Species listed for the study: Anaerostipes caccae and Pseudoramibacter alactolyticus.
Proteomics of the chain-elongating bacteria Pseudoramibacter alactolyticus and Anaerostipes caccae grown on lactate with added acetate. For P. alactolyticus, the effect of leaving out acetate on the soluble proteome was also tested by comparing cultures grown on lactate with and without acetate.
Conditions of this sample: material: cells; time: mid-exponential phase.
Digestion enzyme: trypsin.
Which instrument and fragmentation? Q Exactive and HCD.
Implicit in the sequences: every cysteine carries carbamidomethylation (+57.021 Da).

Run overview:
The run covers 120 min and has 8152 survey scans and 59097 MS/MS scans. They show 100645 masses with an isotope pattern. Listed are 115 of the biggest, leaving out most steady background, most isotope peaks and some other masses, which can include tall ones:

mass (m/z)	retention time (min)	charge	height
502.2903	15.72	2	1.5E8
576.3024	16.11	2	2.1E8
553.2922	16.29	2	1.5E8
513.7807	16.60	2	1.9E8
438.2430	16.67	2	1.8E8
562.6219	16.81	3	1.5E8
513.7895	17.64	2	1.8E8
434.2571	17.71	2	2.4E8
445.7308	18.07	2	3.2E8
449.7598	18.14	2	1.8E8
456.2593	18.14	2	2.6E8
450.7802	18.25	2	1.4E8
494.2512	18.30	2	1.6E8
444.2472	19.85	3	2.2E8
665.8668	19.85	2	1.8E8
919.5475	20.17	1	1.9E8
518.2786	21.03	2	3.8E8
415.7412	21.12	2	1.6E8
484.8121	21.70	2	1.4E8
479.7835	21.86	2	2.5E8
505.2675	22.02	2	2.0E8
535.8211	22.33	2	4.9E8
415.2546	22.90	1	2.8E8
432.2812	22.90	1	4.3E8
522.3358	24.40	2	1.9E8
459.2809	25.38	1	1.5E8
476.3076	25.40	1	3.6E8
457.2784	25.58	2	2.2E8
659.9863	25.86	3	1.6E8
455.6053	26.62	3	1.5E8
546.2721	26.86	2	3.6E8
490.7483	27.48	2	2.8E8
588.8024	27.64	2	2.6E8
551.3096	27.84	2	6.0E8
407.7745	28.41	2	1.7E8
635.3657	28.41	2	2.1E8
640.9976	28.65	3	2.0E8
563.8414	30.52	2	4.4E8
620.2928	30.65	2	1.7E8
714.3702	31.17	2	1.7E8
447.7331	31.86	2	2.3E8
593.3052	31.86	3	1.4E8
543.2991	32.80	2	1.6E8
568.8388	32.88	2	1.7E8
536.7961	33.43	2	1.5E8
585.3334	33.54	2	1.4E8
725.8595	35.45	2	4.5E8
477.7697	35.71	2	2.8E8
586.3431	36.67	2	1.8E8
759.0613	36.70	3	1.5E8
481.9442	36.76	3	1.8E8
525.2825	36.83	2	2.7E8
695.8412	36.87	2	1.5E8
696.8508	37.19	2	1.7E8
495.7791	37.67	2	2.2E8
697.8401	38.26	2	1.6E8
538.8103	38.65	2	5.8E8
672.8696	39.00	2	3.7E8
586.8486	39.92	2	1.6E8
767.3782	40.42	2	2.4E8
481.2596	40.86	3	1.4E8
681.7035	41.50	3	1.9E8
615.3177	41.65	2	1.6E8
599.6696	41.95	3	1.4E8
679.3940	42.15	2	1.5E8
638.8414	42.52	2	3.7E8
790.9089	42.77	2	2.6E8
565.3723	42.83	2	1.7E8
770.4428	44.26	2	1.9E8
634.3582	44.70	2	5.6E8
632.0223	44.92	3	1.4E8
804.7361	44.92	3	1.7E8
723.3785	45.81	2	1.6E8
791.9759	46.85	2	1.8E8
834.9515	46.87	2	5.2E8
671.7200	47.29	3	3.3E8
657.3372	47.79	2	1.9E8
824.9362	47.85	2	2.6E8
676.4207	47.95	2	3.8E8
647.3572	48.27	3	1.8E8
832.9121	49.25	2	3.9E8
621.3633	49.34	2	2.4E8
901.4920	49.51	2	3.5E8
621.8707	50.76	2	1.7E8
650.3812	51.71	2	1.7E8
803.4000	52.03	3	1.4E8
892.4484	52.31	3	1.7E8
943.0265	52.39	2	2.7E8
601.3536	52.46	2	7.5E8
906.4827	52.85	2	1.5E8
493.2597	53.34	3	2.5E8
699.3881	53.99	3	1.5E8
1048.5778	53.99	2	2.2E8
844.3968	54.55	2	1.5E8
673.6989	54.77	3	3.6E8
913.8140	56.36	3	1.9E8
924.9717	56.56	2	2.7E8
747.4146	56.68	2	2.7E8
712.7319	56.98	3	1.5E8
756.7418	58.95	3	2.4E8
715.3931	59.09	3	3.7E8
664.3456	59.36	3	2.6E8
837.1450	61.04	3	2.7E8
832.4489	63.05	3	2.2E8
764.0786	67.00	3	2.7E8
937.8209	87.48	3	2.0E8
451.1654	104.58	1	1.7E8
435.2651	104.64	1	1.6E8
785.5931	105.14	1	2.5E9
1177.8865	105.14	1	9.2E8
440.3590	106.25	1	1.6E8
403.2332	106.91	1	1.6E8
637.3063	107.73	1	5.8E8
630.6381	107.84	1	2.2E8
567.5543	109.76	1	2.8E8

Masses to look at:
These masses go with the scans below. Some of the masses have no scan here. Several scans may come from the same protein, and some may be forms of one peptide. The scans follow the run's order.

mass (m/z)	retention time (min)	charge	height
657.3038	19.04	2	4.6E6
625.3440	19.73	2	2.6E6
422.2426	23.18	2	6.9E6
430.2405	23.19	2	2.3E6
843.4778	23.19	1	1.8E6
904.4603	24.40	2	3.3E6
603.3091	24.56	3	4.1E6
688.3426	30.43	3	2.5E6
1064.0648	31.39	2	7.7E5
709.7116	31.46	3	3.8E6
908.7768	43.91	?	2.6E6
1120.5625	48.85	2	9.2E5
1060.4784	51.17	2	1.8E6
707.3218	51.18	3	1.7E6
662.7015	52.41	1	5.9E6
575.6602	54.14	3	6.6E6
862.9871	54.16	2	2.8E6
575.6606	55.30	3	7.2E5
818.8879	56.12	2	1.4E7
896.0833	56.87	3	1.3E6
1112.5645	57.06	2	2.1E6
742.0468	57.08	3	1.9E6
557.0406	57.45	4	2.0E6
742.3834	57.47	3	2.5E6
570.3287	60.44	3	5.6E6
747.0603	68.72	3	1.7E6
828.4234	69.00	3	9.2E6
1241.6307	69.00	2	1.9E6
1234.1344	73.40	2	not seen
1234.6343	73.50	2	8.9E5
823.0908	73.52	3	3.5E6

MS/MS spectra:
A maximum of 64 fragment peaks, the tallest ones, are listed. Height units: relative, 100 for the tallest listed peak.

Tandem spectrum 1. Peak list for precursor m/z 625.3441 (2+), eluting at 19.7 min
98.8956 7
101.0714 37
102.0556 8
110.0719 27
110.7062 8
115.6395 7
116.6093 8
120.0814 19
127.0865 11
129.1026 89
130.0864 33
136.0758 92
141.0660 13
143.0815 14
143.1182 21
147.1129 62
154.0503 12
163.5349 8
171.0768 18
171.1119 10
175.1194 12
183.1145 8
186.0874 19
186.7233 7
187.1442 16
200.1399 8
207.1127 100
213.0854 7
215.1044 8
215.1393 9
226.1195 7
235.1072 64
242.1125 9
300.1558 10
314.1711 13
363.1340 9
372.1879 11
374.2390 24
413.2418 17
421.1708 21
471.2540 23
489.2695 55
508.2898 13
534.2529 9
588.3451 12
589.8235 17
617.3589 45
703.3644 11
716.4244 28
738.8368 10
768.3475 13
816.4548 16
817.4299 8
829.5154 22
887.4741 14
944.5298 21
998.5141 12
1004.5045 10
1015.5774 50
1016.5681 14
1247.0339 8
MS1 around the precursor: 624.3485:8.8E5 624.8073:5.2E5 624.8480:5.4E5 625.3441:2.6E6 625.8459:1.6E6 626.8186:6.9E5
Peak assignments:
147.1129,y1 +K
374.2390,y4 +GAV
489.2695,y5 +N(deam)
617.3589,y6 +K
716.4244,y7 +V
829.5154,y8 +L
944.5298,y9 +D
1015.5774,y10 +A
508.2898,y10^2
589.8235,y11^2 +Y
235.1072,b2 +AY
421.1708,b4 +AD
534.2529,b5 +L
1004.5045,b10
129.1026,y1-H2O
130.0864,y1-NH3
207.1127,a2
143.1182,internal-AV-CO
171.1119,internal-AV
300.1558,internal-ADL
372.1879,internal-KN(deam)GA
136.0758,imm Y
Likeliest peptide: AYADLVKN(deam)GAVK (firm, 99%)
Protein: Threonine synthase (thrC, B0MBY8, Anaerostipes caccae)

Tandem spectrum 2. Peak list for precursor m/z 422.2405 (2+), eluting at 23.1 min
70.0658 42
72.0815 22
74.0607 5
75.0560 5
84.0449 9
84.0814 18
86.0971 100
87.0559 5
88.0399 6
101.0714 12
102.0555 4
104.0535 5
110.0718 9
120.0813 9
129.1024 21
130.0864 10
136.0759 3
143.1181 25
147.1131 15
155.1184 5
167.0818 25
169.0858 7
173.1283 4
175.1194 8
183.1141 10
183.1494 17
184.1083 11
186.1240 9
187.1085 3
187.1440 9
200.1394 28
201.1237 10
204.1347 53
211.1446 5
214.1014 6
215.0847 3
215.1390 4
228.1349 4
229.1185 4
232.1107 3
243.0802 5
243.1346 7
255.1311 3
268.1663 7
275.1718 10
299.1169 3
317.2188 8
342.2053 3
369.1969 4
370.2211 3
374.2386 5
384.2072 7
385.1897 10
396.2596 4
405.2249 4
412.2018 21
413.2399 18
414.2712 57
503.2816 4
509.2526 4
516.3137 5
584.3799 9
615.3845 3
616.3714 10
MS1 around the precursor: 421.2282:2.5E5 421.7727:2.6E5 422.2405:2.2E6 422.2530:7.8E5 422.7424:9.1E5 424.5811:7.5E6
Peak assignments:
147.1131,y1 +K
204.1347,y2 +G
317.2188,y3 +I
414.2712,y4 +P
584.3799,y6 +GI
129.1024,y1-H2O
130.0864,y1-NH3
186.1240,y2-H2O
187.1085,y2-NH3
396.2596,y4-H2O
243.0802,b2-NH3
299.1169,b3-H2O
412.2018,b4-H2O
509.2526,b5-H2O
101.0714,a1
232.1107,a2
413.2399,precursor-H2O^2
183.1494,internal-IP-CO
211.1446,internal-IP
268.1663,internal-GIP
70.0658,imm P
84.0449,imm Q-NH3
84.0814,imm K-NH3
86.0971,imm L/I
104.0535,imm M
Likeliest peptide: QMGIPIGK (good, 90%)
Protein: Threonine synthase (thrC, B0MBY8, Anaerostipes caccae)
Likely also present: NLLEVAGK/2 at m/z 422.25, with b2 228.1349, y3 275.1718, y4 374.2386, y5 503.2816, y6 616.3714

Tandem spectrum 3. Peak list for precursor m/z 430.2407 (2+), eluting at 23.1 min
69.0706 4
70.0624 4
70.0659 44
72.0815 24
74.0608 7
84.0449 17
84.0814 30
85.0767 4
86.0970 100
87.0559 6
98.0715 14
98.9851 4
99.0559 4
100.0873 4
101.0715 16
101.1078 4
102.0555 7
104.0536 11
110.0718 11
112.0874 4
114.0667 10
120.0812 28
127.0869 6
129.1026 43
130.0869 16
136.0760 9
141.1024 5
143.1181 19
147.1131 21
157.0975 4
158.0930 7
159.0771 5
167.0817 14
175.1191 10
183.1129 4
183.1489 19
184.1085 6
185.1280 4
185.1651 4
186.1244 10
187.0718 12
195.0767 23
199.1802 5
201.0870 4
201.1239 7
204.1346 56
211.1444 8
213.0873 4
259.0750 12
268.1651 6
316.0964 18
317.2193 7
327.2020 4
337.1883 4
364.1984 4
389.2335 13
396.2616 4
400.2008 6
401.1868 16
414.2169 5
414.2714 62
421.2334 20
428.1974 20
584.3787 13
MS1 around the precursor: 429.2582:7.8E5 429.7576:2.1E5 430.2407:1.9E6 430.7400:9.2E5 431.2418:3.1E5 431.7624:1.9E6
Against scan 2, the neutral mass is about 16.00 Da heavier. Recurring here: that scan's y1, y2, y3, y4 and y6.
Peak assignments:
147.1131,y1 +K
204.1346,y2 +G
317.2193,y3 +I
414.2714,y4 +P
584.3787,y6 +GI
129.1026,y1-H2O
130.0869,y1-NH3
186.1244,y2-H2O
396.2616,y4-H2O
259.0750,b2-NH3
316.0964,b3-NH3
428.1974,b4-H2O
101.0715,a1
421.2334,precursor-H2O^2
183.1489,internal-IP-CO
211.1444,internal-IP
268.1651,internal-GIP
70.0659,imm P
84.0449,imm Q-NH3
84.0814,imm K-NH3
86.0970,imm L/I
101.1078,imm K
104.0536,imm M
Likeliest peptide: QM(ox)GIPIGK (firm, 99%)
Protein: Threonine synthase (thrC, B0MBY8, Anaerostipes caccae)

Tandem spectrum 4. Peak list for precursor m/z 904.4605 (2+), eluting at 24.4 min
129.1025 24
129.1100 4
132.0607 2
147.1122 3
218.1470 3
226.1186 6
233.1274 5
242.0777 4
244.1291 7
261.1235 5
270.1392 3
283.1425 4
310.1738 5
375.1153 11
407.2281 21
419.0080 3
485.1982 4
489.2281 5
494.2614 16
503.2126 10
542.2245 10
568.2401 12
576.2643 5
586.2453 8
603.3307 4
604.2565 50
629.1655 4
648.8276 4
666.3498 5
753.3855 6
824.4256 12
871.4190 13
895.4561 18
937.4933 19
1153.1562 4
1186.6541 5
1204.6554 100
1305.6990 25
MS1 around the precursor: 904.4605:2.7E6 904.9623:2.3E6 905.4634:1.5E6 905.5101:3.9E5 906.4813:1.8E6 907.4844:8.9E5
Peak assignments:
147.1122,y1 +K
310.1738,y2 +Y
407.2281,y3 +P
494.2614,y4 +S
666.3498,y6 +TA
753.3855,y7 +S
824.4256,y8 +A
937.4933,y9 +I
1204.6554,y12 +PAV
1305.6990,y13 +T
375.1153,b4
503.2126,b5 +K
604.2565,b6 +T
871.4190,b9 +PAV
129.1025,y1-H2O
1186.6541,y12-H2O
242.0777,b3-H2O
485.1982,b5-H2O
586.2453,b6-H2O
648.8276,b14-H2O^2
576.2643,a6
895.4561,precursor-H2O^2
233.1274,internal-PY-CO
244.1291,internal-DK
261.1235,internal-PY
Likeliest peptide: DSGDKTPAVIASTASPYK (firm, 99%)
Protein: Threonine synthase (thrC, B0MBY8, Anaerostipes caccae)

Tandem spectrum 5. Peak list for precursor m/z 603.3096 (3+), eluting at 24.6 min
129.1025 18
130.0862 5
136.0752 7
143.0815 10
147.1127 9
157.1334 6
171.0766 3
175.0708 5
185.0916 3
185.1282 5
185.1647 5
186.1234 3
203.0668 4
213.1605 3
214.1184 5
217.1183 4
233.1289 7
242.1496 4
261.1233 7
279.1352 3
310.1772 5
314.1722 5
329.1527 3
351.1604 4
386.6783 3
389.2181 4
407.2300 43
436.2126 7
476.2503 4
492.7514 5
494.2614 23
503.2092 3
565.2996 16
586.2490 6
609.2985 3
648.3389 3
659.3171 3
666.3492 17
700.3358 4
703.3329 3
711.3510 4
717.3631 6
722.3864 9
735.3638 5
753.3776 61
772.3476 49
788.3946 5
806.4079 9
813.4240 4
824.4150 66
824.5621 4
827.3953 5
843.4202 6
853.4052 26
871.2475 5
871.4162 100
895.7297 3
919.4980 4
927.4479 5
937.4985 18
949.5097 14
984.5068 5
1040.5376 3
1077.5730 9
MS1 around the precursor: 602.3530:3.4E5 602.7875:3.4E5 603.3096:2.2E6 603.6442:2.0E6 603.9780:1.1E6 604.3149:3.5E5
Same neutral mass as scan 4, at another charge and at about the same time. The peaks in common include scan 4's y1, y2, y3, y4, y6, y7, y8 and y9.
Peak assignments:
147.1127,y1 +K
310.1772,y2 +Y
407.2300,y3 +P
494.2614,y4 +S
565.2996,y5 +A
666.3492,y6 +T
753.3776,y7 +S
824.4150,y8 +A
937.4985,y9 +I
203.0668,b2 +DS
503.2092,b5 +GDK
351.1604,b7^2 +TP
772.3476,b8 +A
386.6783,b8^2
871.4162,b9 +V
436.2126,b9^2
984.5068,b10 +I
492.7514,b10^2
129.1025,y1-H2O
130.0862,y1-NH3
389.2181,y3-H2O
476.2503,y4-H2O
648.3389,y6-H2O
735.3638,y7-H2O
806.4079,y8-H2O
919.4980,y9-H2O
586.2490,b6-H2O
853.4052,b9-H2O
175.0708,a2
843.4202,a9
157.1334,internal-IA-CO
185.0916,internal-SP
185.1282,internal-IA
185.1647,internal-VI-CO
213.1605,internal-VI
233.1289,internal-PY-CO
261.1233,internal-PY
136.0752,imm Y
Likeliest peptide: DSGDKTPAVIASTASPYK (firm, 99%)
Protein: Threonine synthase (thrC, B0MBY8, Anaerostipes caccae)

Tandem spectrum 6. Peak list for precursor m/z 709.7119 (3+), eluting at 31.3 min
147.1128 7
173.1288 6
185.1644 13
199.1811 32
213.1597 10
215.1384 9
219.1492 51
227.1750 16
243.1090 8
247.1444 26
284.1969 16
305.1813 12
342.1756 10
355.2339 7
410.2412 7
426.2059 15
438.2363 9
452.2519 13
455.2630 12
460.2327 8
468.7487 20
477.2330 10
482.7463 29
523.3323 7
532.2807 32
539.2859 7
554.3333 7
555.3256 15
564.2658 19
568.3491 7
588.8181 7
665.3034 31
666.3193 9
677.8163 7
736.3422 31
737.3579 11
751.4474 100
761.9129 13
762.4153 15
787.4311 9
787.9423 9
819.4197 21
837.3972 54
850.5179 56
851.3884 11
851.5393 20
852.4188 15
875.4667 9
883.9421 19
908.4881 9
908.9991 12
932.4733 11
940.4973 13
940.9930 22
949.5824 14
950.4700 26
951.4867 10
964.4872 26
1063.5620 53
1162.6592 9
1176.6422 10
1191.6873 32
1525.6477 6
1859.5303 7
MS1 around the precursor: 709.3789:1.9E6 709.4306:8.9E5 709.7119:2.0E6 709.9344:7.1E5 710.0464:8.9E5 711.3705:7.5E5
Peak assignments:
147.1128,y1 +K
305.1813,y3 +TG
477.2330,y5 +GD
564.2658,y6 +S
665.3034,y7 +T
736.3422,y8 +A
837.3972,y9 +T
950.4700,y10 +L
851.3884,b7
426.2059,b7^2
964.4872,b8 +I
482.7463,b8^2
1063.5620,b9 +V
532.2807,b9^2
1176.6422,b10 +I
588.8181,b10^2
932.4733,y10-H2O
Likeliest peptide: KNHVENEIVILTATSGDTGK via the M+1 peak (firm, 99%)
Protein: Threonine synthase (thrC, B0MBY8, Anaerostipes caccae)

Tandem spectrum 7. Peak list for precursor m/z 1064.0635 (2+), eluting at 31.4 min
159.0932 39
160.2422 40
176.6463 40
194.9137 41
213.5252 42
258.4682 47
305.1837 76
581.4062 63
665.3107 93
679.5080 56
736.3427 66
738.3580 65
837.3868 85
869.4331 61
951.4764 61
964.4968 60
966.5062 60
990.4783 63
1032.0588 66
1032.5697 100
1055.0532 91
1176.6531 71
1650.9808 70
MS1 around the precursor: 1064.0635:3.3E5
Peak assignments:
305.1837,y3 +TGK
665.3107,y7
736.3427,y8 +A
837.3868,y9 +T
964.4968,b8
1176.6531,b10 +VI
1055.0532,precursor-NH3^2
Likeliest peptide: KNHVENEIVILTATSGDTGK via the M+1 peak (good, 90%)
Protein: Threonine synthase (thrC, B0MBY8, Anaerostipes caccae)

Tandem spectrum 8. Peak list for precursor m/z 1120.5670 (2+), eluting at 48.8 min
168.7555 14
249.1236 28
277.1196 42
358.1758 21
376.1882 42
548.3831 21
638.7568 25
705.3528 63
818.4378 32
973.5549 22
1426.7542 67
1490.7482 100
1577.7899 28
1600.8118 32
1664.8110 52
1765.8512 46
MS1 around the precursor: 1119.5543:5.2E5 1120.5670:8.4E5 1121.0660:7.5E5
Peak assignments:
705.3528,y6
818.4378,y7 +I
1490.7482,y13
1577.7899,y14 +S
1664.8110,y15 +S
1765.8512,y16 +T
277.1196,b2 +EF
376.1882,b3 +V
1426.7542,y13-CH4SO
1600.8118,y15-CH4SO
358.1758,b3-H2O
249.1236,a2
Likeliest peptide: EFVVTSSPSM(ox)DILISSNLER (good, 90%)
Protein: Threonine synthase (thrC, B0MBY8, Anaerostipes caccae)

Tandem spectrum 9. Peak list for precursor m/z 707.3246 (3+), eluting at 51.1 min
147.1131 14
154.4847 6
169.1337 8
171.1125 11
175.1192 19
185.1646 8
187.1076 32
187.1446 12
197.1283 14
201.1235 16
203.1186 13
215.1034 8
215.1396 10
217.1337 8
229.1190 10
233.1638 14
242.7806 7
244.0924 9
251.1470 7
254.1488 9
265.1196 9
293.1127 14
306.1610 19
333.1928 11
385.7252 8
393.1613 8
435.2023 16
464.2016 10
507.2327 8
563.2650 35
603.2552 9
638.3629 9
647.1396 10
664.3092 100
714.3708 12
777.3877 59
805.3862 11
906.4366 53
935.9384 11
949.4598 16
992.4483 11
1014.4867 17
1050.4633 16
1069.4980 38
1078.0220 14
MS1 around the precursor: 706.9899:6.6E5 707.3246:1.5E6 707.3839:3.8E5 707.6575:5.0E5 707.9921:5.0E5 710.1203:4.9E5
Peak assignments:
175.1192,y1 +R
306.1610,y2 +M
435.2023,y3 +E
563.2650,y4 +Q
664.3092,y5 +T
777.3877,y6 +I
906.4366,y7 +E
1069.4980,y8 +Y
393.1613,b3 +FMN
464.2016,b4 +A
1050.4633,b10
187.1446,internal-LT-CO
197.1283,internal-LT-H2O
215.1396,internal-LT
244.0924,internal-DGA
265.1196,internal-YE-CO
293.1127,internal-YE
Likeliest peptide: FMNALTEDGAYEITQEMR via the M+1 peak (firm, 99%)
Protein: Threonine synthase (thrC, B0MBY8, Anaerostipes caccae)

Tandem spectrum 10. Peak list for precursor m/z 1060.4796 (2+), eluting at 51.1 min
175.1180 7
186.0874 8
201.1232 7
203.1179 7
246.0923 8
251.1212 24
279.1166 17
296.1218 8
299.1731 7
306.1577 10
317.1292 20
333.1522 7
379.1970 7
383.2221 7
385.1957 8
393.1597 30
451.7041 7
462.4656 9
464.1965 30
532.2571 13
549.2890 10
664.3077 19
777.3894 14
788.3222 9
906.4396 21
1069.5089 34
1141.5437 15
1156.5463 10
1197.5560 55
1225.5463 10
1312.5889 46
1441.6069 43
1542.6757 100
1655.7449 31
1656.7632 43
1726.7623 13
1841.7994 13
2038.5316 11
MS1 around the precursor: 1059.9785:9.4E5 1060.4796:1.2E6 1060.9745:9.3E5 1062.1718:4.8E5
Peak assignments:
175.1180,y1 +R
306.1577,y2 +M
664.3077,y5 +TQE
777.3894,y6 +I
906.4396,y7 +E
1069.5089,y8 +Y
1197.5560,y10 +GA
1312.5889,y11 +D
1441.6069,y12 +E
1542.6757,y13 +T
1655.7449,y14 +L
1726.7623,y15 +A
279.1166,b2 +FM
393.1597,b3 +N
464.1965,b4 +A
251.1212,a2
186.0874,internal-NA
246.0923,internal-MN
299.1731,internal-NAL
317.1292,internal-MNA
Likeliest peptide: FMNALTEDGAYEITQEMR via the M+1 peak (firm, 99%)
Protein: Threonine synthase (thrC, B0MBY8, Anaerostipes caccae)

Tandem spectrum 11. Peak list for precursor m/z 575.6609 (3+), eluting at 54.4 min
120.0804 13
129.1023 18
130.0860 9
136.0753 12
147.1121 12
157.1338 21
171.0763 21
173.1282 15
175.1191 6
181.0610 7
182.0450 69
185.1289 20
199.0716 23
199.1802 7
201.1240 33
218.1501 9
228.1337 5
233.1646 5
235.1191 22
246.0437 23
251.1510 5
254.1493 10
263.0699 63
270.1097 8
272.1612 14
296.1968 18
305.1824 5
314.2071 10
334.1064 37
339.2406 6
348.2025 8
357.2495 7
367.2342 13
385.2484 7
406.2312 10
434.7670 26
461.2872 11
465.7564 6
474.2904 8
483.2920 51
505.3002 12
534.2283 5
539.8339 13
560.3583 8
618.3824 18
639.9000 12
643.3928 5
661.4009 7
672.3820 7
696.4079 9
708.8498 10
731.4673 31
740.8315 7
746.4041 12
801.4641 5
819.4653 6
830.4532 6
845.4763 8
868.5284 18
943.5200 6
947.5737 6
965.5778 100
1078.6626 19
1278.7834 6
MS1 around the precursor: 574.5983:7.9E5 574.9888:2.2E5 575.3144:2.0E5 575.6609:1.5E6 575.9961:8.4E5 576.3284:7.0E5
Peak assignments:
147.1121,y1 +K
218.1501,y2 +A
305.1824,y3 +S
406.2312,y4 +T
505.3002,y5 +V
618.3824,y6 +L
731.4673,y7 +L
868.5284,y8 +H
434.7670,y8^2
965.5778,y9 +P
483.2920,y9^2
1078.6626,y10 +L
539.8339,y10^2
1278.7834,y12 +SI
639.9000,y12^2
263.0699,b2 +DM(ox)
334.1064,b3 +A
534.2283,b5 +LS
129.1023,y1-H2O
130.0860,y1-NH3
201.1240,y2-NH3
947.5737,y9-H2O
474.2904,y9-H2O^2
199.0716,b2-CH4SO
270.1097,b3-CH4SO
157.1338,internal-AL-CO
185.1289,internal-AL
235.1191,internal-PH
251.1510,internal-HL
254.1493,internal-ALS-H2O
272.1612,internal-ALS
296.1968,internal-LSI-H2O
314.2071,internal-LSI
348.2025,internal-LPH
385.2484,internal-ALSI
461.2872,internal-ILPH
560.3583,internal-PHLLV
661.4009,internal-PHLLVT
Likeliest peptide: DM(ox)ALSILPHLLVTSAK (firm, 99%)
Protein: Threonine synthase (thrC, B0MBY8, Anaerostipes caccae)

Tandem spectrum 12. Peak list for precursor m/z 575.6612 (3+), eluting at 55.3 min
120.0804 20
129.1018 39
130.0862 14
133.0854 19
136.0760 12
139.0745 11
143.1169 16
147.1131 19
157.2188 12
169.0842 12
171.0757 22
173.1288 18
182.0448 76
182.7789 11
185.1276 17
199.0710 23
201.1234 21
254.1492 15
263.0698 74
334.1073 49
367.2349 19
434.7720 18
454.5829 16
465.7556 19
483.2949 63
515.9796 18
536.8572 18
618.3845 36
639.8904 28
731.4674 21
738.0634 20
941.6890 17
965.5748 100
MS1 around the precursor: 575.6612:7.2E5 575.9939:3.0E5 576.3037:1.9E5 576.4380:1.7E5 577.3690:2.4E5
The same precursor as scan 11. Recurring here: that scan's b3, y1, y6, y7, y8^2, y9, y9^2 and y12^2.
Peak assignments:
147.1131,y1 +K
618.3845,y6
731.4674,y7 +L
434.7720,y8^2 +H
965.5748,y9 +P
483.2949,y9^2
639.8904,y12^2 +SIL
263.0698,b2 +DM(ox)
334.1073,b3 +A
129.1018,y1-H2O
130.0862,y1-NH3
201.1234,y2-NH3
199.0710,b2-CH4SO
185.1276,internal-AL
Likeliest peptide: DM(ox)ALSILPHLLVTSAK (firm, 99%)
Protein: Threonine synthase (thrC, B0MBY8, Anaerostipes caccae)

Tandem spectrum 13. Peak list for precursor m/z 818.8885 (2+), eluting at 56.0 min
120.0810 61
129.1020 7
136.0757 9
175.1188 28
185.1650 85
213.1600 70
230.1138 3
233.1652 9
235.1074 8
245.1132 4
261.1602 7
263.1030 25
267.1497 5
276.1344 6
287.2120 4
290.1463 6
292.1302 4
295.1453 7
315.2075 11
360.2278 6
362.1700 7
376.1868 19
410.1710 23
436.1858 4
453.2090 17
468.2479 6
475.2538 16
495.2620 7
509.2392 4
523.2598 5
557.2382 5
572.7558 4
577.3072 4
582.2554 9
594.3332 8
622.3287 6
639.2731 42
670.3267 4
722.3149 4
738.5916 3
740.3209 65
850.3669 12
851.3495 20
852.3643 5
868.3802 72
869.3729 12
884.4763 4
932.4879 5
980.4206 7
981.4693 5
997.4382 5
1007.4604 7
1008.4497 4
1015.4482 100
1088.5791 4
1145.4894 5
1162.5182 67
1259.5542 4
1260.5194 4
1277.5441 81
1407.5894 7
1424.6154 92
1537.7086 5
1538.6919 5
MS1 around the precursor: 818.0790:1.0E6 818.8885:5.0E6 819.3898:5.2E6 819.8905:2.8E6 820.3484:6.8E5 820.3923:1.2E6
Peak assignments:
175.1188,y1 +R
290.1463,y2 +D
453.2090,y3 +Y
582.2554,y4 +E
639.2731,y5 +G
740.3209,y6 +T
868.3802,y7 +Q
1015.4482,y8 +F
1162.5182,y9 +F
1277.5441,y10 +D
1424.6154,y11 +F
1537.7086,y12 +L
213.1600,b2 +VL
360.2278,b3 +F
475.2538,b4 +D
622.3287,b5 +F
436.1858,y3-NH3
722.3149,y6-H2O
850.3669,y7-H2O
851.3495,y7-NH3
997.4382,y8-H2O
1145.4894,y9-NH3
572.7558,y9-H2O^2
1260.5194,y10-NH3
1407.5894,y11-NH3
981.4693,b8-NH3
185.1650,a2
594.3332,a5
230.1138,internal-QT
233.1652,internal-LF-CO
235.1074,internal-FD-CO
261.1602,internal-LF
263.1030,internal-FD
267.1497,internal-FF-CO
276.1344,internal-FQ
295.1453,internal-FF
376.1868,internal-LFD
410.1710,internal-FDF
557.2382,internal-FDFF
120.0810,imm F
136.0757,imm Y
Likeliest peptide: VLFDFFQTGEYDR (firm, 99%)
Protein: Threonine synthase (thrC, B0MBY8, Anaerostipes caccae)

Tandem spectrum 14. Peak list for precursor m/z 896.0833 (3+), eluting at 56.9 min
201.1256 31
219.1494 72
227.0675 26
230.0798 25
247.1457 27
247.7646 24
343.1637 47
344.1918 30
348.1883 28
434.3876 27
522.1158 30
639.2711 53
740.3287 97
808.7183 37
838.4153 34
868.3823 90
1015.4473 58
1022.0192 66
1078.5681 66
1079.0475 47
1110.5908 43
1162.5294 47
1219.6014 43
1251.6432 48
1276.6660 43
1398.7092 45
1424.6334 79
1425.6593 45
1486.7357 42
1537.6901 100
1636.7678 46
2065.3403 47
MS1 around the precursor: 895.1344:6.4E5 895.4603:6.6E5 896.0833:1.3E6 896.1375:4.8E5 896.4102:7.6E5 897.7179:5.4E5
Relative to scan 13, this peptide measures about 1049.47 Da heavier. The peaks in common include scan 13's y5, y6, y7, y8, y9, y11 and y12.
Peak assignments:
639.2711,y5
740.3287,y6 +T
868.3823,y7 +Q
1015.4473,y8 +F
1162.5294,y9 +F
1424.6334,y11 +FD
1537.6901,y12 +L
1636.7678,y13 +V
247.1457,b2 +FV
219.1494,a2
Likeliest peptide: FVCASNENKVLFDFFQTGEYDR (good, 90%)
Protein: Threonine synthase (thrC, B0MBY8, Anaerostipes caccae)

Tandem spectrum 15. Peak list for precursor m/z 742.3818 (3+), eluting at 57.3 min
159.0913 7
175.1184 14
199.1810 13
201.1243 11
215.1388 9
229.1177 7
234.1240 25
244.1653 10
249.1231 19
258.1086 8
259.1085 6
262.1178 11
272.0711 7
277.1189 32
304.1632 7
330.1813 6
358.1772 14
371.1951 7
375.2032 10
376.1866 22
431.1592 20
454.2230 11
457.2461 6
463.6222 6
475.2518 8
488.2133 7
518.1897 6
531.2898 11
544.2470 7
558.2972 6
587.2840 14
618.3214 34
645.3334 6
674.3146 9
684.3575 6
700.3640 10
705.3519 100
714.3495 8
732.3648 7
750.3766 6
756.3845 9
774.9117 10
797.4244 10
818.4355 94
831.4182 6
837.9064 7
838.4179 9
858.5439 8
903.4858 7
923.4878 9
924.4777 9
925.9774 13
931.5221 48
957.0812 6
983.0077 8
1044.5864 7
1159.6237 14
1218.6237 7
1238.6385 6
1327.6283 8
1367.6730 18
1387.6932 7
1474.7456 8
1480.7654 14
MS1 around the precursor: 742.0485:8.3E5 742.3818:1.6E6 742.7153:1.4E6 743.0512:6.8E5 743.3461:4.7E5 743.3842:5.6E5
Peak assignments:
175.1184,y1 +R
304.1632,y2 +E
531.2898,y4 +NL
618.3214,y5 +S
705.3519,y6 +S
818.4355,y7 +I
931.5221,y8 +L
1044.5864,y9 +I
1159.6237,y10 +D
1474.7456,y13 +PSM
277.1189,b2 +EF
376.1866,b3 +V
475.2518,b4 +V
750.3766,b7 +TSS
259.1085,b2-H2O
358.1772,b3-H2O
457.2461,b4-H2O
558.2972,b5-H2O
645.3334,b6-H2O
732.3648,b7-H2O
249.1231,a2
201.1243,internal-VT
229.1177,internal-DI
431.1592,internal-PSMD
544.2470,internal-PSMDI
Likeliest peptide: EFVVTSSPSMDILISSNLER via the M+1 peak (firm, 99%)
Protein: Threonine synthase (thrC, B0MBY8, Anaerostipes caccae)

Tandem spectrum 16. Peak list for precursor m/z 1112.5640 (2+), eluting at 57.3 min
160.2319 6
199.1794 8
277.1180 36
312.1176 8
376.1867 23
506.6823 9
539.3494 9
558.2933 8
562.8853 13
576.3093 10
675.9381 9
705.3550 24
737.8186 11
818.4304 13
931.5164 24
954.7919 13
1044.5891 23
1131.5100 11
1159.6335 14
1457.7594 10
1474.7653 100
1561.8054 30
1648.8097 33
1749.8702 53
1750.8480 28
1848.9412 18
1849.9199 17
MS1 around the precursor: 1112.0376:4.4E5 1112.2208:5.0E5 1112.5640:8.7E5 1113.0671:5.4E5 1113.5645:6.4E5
Compared with scan 8, the neutral mass is about 16.01 Da lighter. The peaks in common include that scan's b2, b3, y6 and y7. Shifted by that mass: scan 8's y13 to 1474.7653, y14 to 1561.8054, y15 to 1648.8097, y16 to 1749.8702.
Peak assignments:
705.3550,y6
818.4304,y7 +I
931.5164,y8 +L
1044.5891,y9 +I
1159.6335,y10 +D
1474.7653,y13 +PSM
1561.8054,y14 +S
1648.8097,y15 +S
1749.8702,y16 +T
1848.9412,y17 +V
277.1180,b2 +EF
376.1867,b3 +V
576.3093,b5 +VT
1457.7594,y13-NH3
558.2933,b5-H2O
Likeliest peptide: EFVVTSSPSMDILISSNLER (firm, 99%)
Protein: Threonine synthase (thrC, B0MBY8, Anaerostipes caccae)

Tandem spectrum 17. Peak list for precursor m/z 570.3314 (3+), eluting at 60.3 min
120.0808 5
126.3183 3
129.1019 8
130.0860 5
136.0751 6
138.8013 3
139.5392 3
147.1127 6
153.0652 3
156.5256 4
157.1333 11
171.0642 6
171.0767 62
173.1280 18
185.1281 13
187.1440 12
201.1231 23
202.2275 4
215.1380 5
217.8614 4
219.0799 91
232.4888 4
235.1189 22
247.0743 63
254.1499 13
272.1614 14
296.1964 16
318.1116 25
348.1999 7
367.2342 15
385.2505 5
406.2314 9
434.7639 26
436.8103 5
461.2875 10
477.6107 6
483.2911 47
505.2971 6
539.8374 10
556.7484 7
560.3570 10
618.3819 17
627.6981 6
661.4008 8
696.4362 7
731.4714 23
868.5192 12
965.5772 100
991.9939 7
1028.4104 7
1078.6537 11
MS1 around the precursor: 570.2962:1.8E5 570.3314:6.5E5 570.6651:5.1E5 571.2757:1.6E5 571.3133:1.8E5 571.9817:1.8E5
Relative to scan 11, the neutral mass is about 15.99 Da lighter. The peaks in common include that scan's y6, y7, y8, y8^2, y9, y9^2, y10 and y10^2. Moved by the same mass: that scan's b2 to 247.0743, b3 to 318.1116.
Peak assignments:
147.1127,y1 +K
406.2314,y4 +TSA
505.2971,y5 +V
618.3819,y6 +L
731.4714,y7 +L
868.5192,y8 +H
434.7639,y8^2
965.5772,y9 +P
483.2911,y9^2
1078.6537,y10 +L
539.8374,y10^2
696.4362,y13^2 +LSI
247.0743,b2 +DM
318.1116,b3 +A
129.1019,y1-H2O
130.0860,y1-NH3
201.1231,y2-NH3
219.0799,a2
157.1333,internal-AL-CO
185.1281,internal-AL
235.1189,internal-PH
254.1499,internal-ALS-H2O
272.1614,internal-ALS
348.1999,internal-LPH
461.2875,internal-ILPH
560.3570,internal-PHLLV
661.4008,internal-PHLLVT
Likeliest peptide: DMALSILPHLLVTSAK (firm, 99%)
Protein: Threonine synthase (thrC, B0MBY8, Anaerostipes caccae)

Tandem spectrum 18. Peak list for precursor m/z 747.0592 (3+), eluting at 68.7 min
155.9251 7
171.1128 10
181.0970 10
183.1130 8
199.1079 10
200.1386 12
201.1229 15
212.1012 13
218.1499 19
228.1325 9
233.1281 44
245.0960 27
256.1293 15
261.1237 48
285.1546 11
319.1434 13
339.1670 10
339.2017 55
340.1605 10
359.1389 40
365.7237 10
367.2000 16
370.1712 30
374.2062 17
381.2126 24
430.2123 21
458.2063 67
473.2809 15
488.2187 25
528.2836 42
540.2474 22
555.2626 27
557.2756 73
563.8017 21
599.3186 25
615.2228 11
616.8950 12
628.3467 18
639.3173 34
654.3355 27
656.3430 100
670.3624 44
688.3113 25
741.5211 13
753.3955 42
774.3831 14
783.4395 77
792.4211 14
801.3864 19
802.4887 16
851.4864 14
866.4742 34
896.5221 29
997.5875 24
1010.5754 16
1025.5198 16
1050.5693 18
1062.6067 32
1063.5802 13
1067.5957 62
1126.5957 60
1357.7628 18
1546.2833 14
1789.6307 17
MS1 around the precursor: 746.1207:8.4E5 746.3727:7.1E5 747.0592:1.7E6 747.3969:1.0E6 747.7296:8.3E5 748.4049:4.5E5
Peak assignments:
218.1499,y2 +AK
381.2126,y3 +Y
528.2836,y4 +F
599.3186,y5 +A
670.3624,y6 +A
783.4395,y7 +L
896.5221,y8 +I
1010.5754,y9 +N
1067.5957,y10 +G
792.4211,y15^2
245.0960,b2 +PM(ox)
359.1389,b3 +N
458.2063,b4 +V
557.2756,b5 +V
656.3430,b6 +V
753.3955,b7 +P
1025.5198,b10 +TGN
200.1386,y2-H2O
201.1229,y2-NH3
256.1293,y4-NH3^2
1050.5693,y10-NH3
181.0970,b2-CH4SO
540.2474,b5-NH3
639.3173,b6-NH3
430.2123,a4
628.3467,a6
171.1128,internal-PT-CO
199.1079,internal-PT
228.1325,internal-NI
285.1546,internal-GNI
370.1712,internal-PTGN
Likeliest peptide: PM(ox)NVVVPTGNFGNILAAFYAK (fair, 80%); or P(ox)MNVVVPTGNFGNILAAFYAK (speculative, 15%)
Protein: Threonine synthase (thrC, B0MBY8, Anaerostipes caccae)

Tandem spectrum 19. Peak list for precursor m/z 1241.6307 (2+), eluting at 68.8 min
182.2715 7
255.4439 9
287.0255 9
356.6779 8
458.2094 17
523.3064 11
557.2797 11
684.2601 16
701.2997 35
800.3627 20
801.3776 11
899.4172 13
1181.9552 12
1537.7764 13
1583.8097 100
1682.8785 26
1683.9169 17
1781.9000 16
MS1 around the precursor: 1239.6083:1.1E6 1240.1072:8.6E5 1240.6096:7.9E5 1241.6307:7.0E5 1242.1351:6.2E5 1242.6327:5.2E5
Peak assignments:
1583.8097,y15
1682.8785,y16 +V
701.2997,b7
800.3627,b8 +V
899.4172,b9 +V
684.2601,b7-NH3
Likeliest peptide: AGDPM(ox)NVVVPTGNFGNILAAFYAK (tentative, 60%)
Protein: Threonine synthase (thrC, B0MBY8, Anaerostipes caccae), if the peptide is right

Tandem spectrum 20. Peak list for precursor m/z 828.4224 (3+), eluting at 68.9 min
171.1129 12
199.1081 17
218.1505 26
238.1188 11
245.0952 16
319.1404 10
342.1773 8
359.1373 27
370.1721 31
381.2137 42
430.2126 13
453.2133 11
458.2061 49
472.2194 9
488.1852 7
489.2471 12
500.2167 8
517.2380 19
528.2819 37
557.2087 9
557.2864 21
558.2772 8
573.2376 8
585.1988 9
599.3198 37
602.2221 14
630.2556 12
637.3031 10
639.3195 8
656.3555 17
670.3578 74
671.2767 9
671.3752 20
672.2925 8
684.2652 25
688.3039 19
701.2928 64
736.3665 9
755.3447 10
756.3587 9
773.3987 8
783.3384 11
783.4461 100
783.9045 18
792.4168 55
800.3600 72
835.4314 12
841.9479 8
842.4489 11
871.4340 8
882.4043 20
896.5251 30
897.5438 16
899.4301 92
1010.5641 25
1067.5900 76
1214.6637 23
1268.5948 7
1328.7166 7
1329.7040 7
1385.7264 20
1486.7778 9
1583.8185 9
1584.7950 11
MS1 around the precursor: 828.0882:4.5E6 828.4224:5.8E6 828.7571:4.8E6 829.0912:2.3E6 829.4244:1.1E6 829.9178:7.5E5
Peak assignments:
218.1505,y2 +AK
381.2137,y3 +Y
528.2819,y4 +F
599.3198,y5 +A
670.3578,y6 +A
783.4461,y7 +L
896.5251,y8 +I
1010.5641,y9 +N
1067.5900,y10 +G
1214.6637,y11 +F
1328.7166,y12 +N
1385.7264,y13 +G
1486.7778,y14 +T
1583.8185,y15 +P
792.4168,y15^2
841.9479,y16^2 +V
488.1852,b5
602.2221,b6 +N
701.2928,b7 +V
800.3600,b8 +V
899.4301,b9 +V
1268.5948,b13
783.9045,y15-NH3^2
585.1988,b6-NH3
684.2652,b7-NH3
736.3665,b8-CH4SO
783.3384,b8-NH3
835.4314,b9-CH4SO
882.4043,b9-NH3
871.4340,a9
171.1129,internal-PT-CO
199.1081,internal-PT
245.0952,internal-PM(ox)
319.1404,internal-GNF
359.1373,internal-PM(ox)N
370.1721,internal-PTGN
453.2133,internal-AAFY
458.2061,internal-PM(ox)NV
517.2380,internal-PTGNF
842.4489,y16^2 M+1
Likeliest peptide: AGDPM(ox)NVVVPTGNFGNILAAFYAK via the M+1 peak (good, 90%); or AGDP(ox)MNVVVPTGNFGNILAAFYAK via the M+1 peak (speculative, 10%)
Protein: Threonine synthase (thrC, B0MBY8, Anaerostipes caccae)

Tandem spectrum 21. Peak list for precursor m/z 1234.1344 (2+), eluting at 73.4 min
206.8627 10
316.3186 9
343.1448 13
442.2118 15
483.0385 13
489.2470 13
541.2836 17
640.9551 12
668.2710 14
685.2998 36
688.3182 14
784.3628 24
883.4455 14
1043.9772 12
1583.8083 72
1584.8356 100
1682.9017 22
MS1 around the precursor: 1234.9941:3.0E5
Peak assignments:
1583.8083,y15
1682.9017,y16 +V
685.2998,b7
784.3628,b8 +V
883.4455,b9 +V
668.2710,b7-NH3
343.1448,internal-PMN
442.2118,internal-PMNV
541.2836,internal-PMNVV
Likeliest peptide: AGDPMNVVVPTGNFGNILAAFYAK via the M+1 peak (tentative, 60%)
Protein: Threonine synthase (thrC, B0MBY8, Anaerostipes caccae), if the peptide is right

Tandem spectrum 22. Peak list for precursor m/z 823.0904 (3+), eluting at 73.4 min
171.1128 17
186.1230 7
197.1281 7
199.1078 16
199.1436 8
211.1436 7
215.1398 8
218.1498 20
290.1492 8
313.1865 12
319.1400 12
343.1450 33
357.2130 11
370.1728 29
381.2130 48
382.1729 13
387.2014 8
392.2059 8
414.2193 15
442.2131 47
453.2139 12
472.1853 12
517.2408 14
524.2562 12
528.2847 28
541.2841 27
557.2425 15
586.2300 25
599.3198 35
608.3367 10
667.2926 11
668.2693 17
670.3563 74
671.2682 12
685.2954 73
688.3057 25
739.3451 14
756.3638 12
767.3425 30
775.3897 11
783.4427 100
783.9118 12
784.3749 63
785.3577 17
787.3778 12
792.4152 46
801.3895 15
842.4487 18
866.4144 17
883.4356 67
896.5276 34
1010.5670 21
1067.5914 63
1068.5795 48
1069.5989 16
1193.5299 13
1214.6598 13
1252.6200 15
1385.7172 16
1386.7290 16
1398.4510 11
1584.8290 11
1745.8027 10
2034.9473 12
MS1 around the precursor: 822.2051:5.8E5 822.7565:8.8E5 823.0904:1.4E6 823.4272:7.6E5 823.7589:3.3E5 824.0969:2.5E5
Peak assignments:
218.1498,y2 +AK
381.2130,y3 +Y
528.2847,y4 +F
599.3198,y5 +A
670.3563,y6 +A
783.4427,y7 +L
896.5276,y8 +I
1010.5670,y9 +N
1067.5914,y10 +G
1214.6598,y11 +F
1385.7172,y13 +GN
792.4152,y15^2 +PT
472.1853,b5
586.2300,b6 +N
685.2954,b7 +V
784.3749,b8 +V
883.4356,b9 +V
783.9118,y15-NH3^2
667.2926,b7-H2O
668.2693,b7-NH3
767.3425,b8-NH3
866.4144,b9-NH3
171.1128,internal-PT-CO
197.1281,internal-VP
199.1078,internal-PT
199.1436,internal-VV
290.1492,internal-AAF
313.1865,internal-NVV
319.1400,internal-GNF
343.1450,internal-PMN
370.1728,internal-PTGN
442.2131,internal-PMNV
453.2139,internal-AAFY
517.2408,internal-PTGNF
541.2841,internal-PMNVV
1386.7290,y13 M+1
Likeliest peptide: AGDPMNVVVPTGNFGNILAAFYAK via the M+1 peak (firm, 99%)
Protein: Threonine synthase (thrC, B0MBY8, Anaerostipes caccae)

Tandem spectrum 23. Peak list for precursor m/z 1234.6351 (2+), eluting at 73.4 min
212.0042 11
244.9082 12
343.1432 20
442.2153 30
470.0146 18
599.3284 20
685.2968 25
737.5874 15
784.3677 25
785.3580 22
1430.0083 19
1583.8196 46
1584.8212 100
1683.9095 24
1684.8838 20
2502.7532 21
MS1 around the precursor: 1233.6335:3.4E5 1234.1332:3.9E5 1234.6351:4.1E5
Peak assignments:
599.3284,y5
1583.8196,y15
685.2968,b7
784.3677,b8 +V
343.1432,internal-PMN
442.2153,internal-PMNV
1584.8212,y15 M+1
Likeliest peptide: AGDPMNVVVPTGNFGNILAAFYAK via the M+2 peak (tentative, 60%)
Protein: Threonine synthase (thrC, B0MBY8, Anaerostipes caccae), if the peptide is right

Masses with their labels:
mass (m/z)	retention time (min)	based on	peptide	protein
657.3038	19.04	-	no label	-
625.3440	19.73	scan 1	AYADLVKN(deam)GAVK	thrC
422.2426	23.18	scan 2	QMGIPIGK	thrC
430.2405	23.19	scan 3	QM(ox)GIPIGK	thrC
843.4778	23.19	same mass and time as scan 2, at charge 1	QMGIPIGK	thrC
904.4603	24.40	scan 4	DSGDKTPAVIASTASPYK	thrC
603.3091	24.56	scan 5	DSGDKTPAVIASTASPYK	thrC
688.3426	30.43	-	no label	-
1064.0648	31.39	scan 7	KNHVENEIVILTATSGDTGK via the M+1 peak	thrC
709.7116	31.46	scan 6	KNHVENEIVILTATSGDTGK via the M+1 peak	thrC
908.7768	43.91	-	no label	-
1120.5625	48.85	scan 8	EFVVTSSPSM(ox)DILISSNLER	thrC
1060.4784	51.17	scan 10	FMNALTEDGAYEITQEMR via the M+1 peak	thrC
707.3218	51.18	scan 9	FMNALTEDGAYEITQEMR via the M+1 peak	thrC
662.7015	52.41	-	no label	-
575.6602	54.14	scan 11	DM(ox)ALSILPHLLVTSAK	thrC
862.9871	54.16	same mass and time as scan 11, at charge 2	DM(ox)ALSILPHLLVTSAK	thrC
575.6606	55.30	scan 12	DM(ox)ALSILPHLLVTSAK	thrC
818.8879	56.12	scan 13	VLFDFFQTGEYDR	thrC
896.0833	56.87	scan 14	FVCASNENKVLFDFFQTGEYDR	thrC
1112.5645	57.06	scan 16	EFVVTSSPSMDILISSNLER	thrC
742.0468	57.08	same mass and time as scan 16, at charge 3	EFVVTSSPSMDILISSNLER	thrC
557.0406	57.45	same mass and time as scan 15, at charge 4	EFVVTSSPSMDILISSNLER via the M+1 peak	thrC
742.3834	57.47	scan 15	EFVVTSSPSMDILISSNLER via the M+1 peak	thrC
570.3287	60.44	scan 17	DMALSILPHLLVTSAK	thrC
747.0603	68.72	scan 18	PM(ox)NVVVPTGNFGNILAAFYAK (site uncertain)	thrC
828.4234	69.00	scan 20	AGDPM(ox)NVVVPTGNFGNILAAFYAK via the M+1 peak (site uncertain)	thrC
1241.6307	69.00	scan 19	AGDPM(ox)NVVVPTGNFGNILAAFYAK (uncertain)	thrC, if the peptide is right
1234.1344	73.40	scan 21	AGDPMNVVVPTGNFGNILAAFYAK via the M+1 peak (uncertain)	thrC, if the peptide is right
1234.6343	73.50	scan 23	AGDPMNVVVPTGNFGNILAAFYAK via the M+2 peak (uncertain)	thrC, if the peptide is right
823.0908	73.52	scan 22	AGDPMNVVVPTGNFGNILAAFYAK via the M+1 peak	thrC

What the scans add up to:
- Scans 1, 2, 3, 4, 5, 6, 7, 8, 9, 10, 11, 12, 13, 14, 15, 16, 17, 18, 20 and 22: 11 peptides of Threonine synthase (thrC, B0MBY8, Anaerostipes caccae). These scans cover residues 113-148, 244-309, 312-331, 347-364 and 412-429 of its 495 residues. Scans 19, 21 and 23 may belong here too.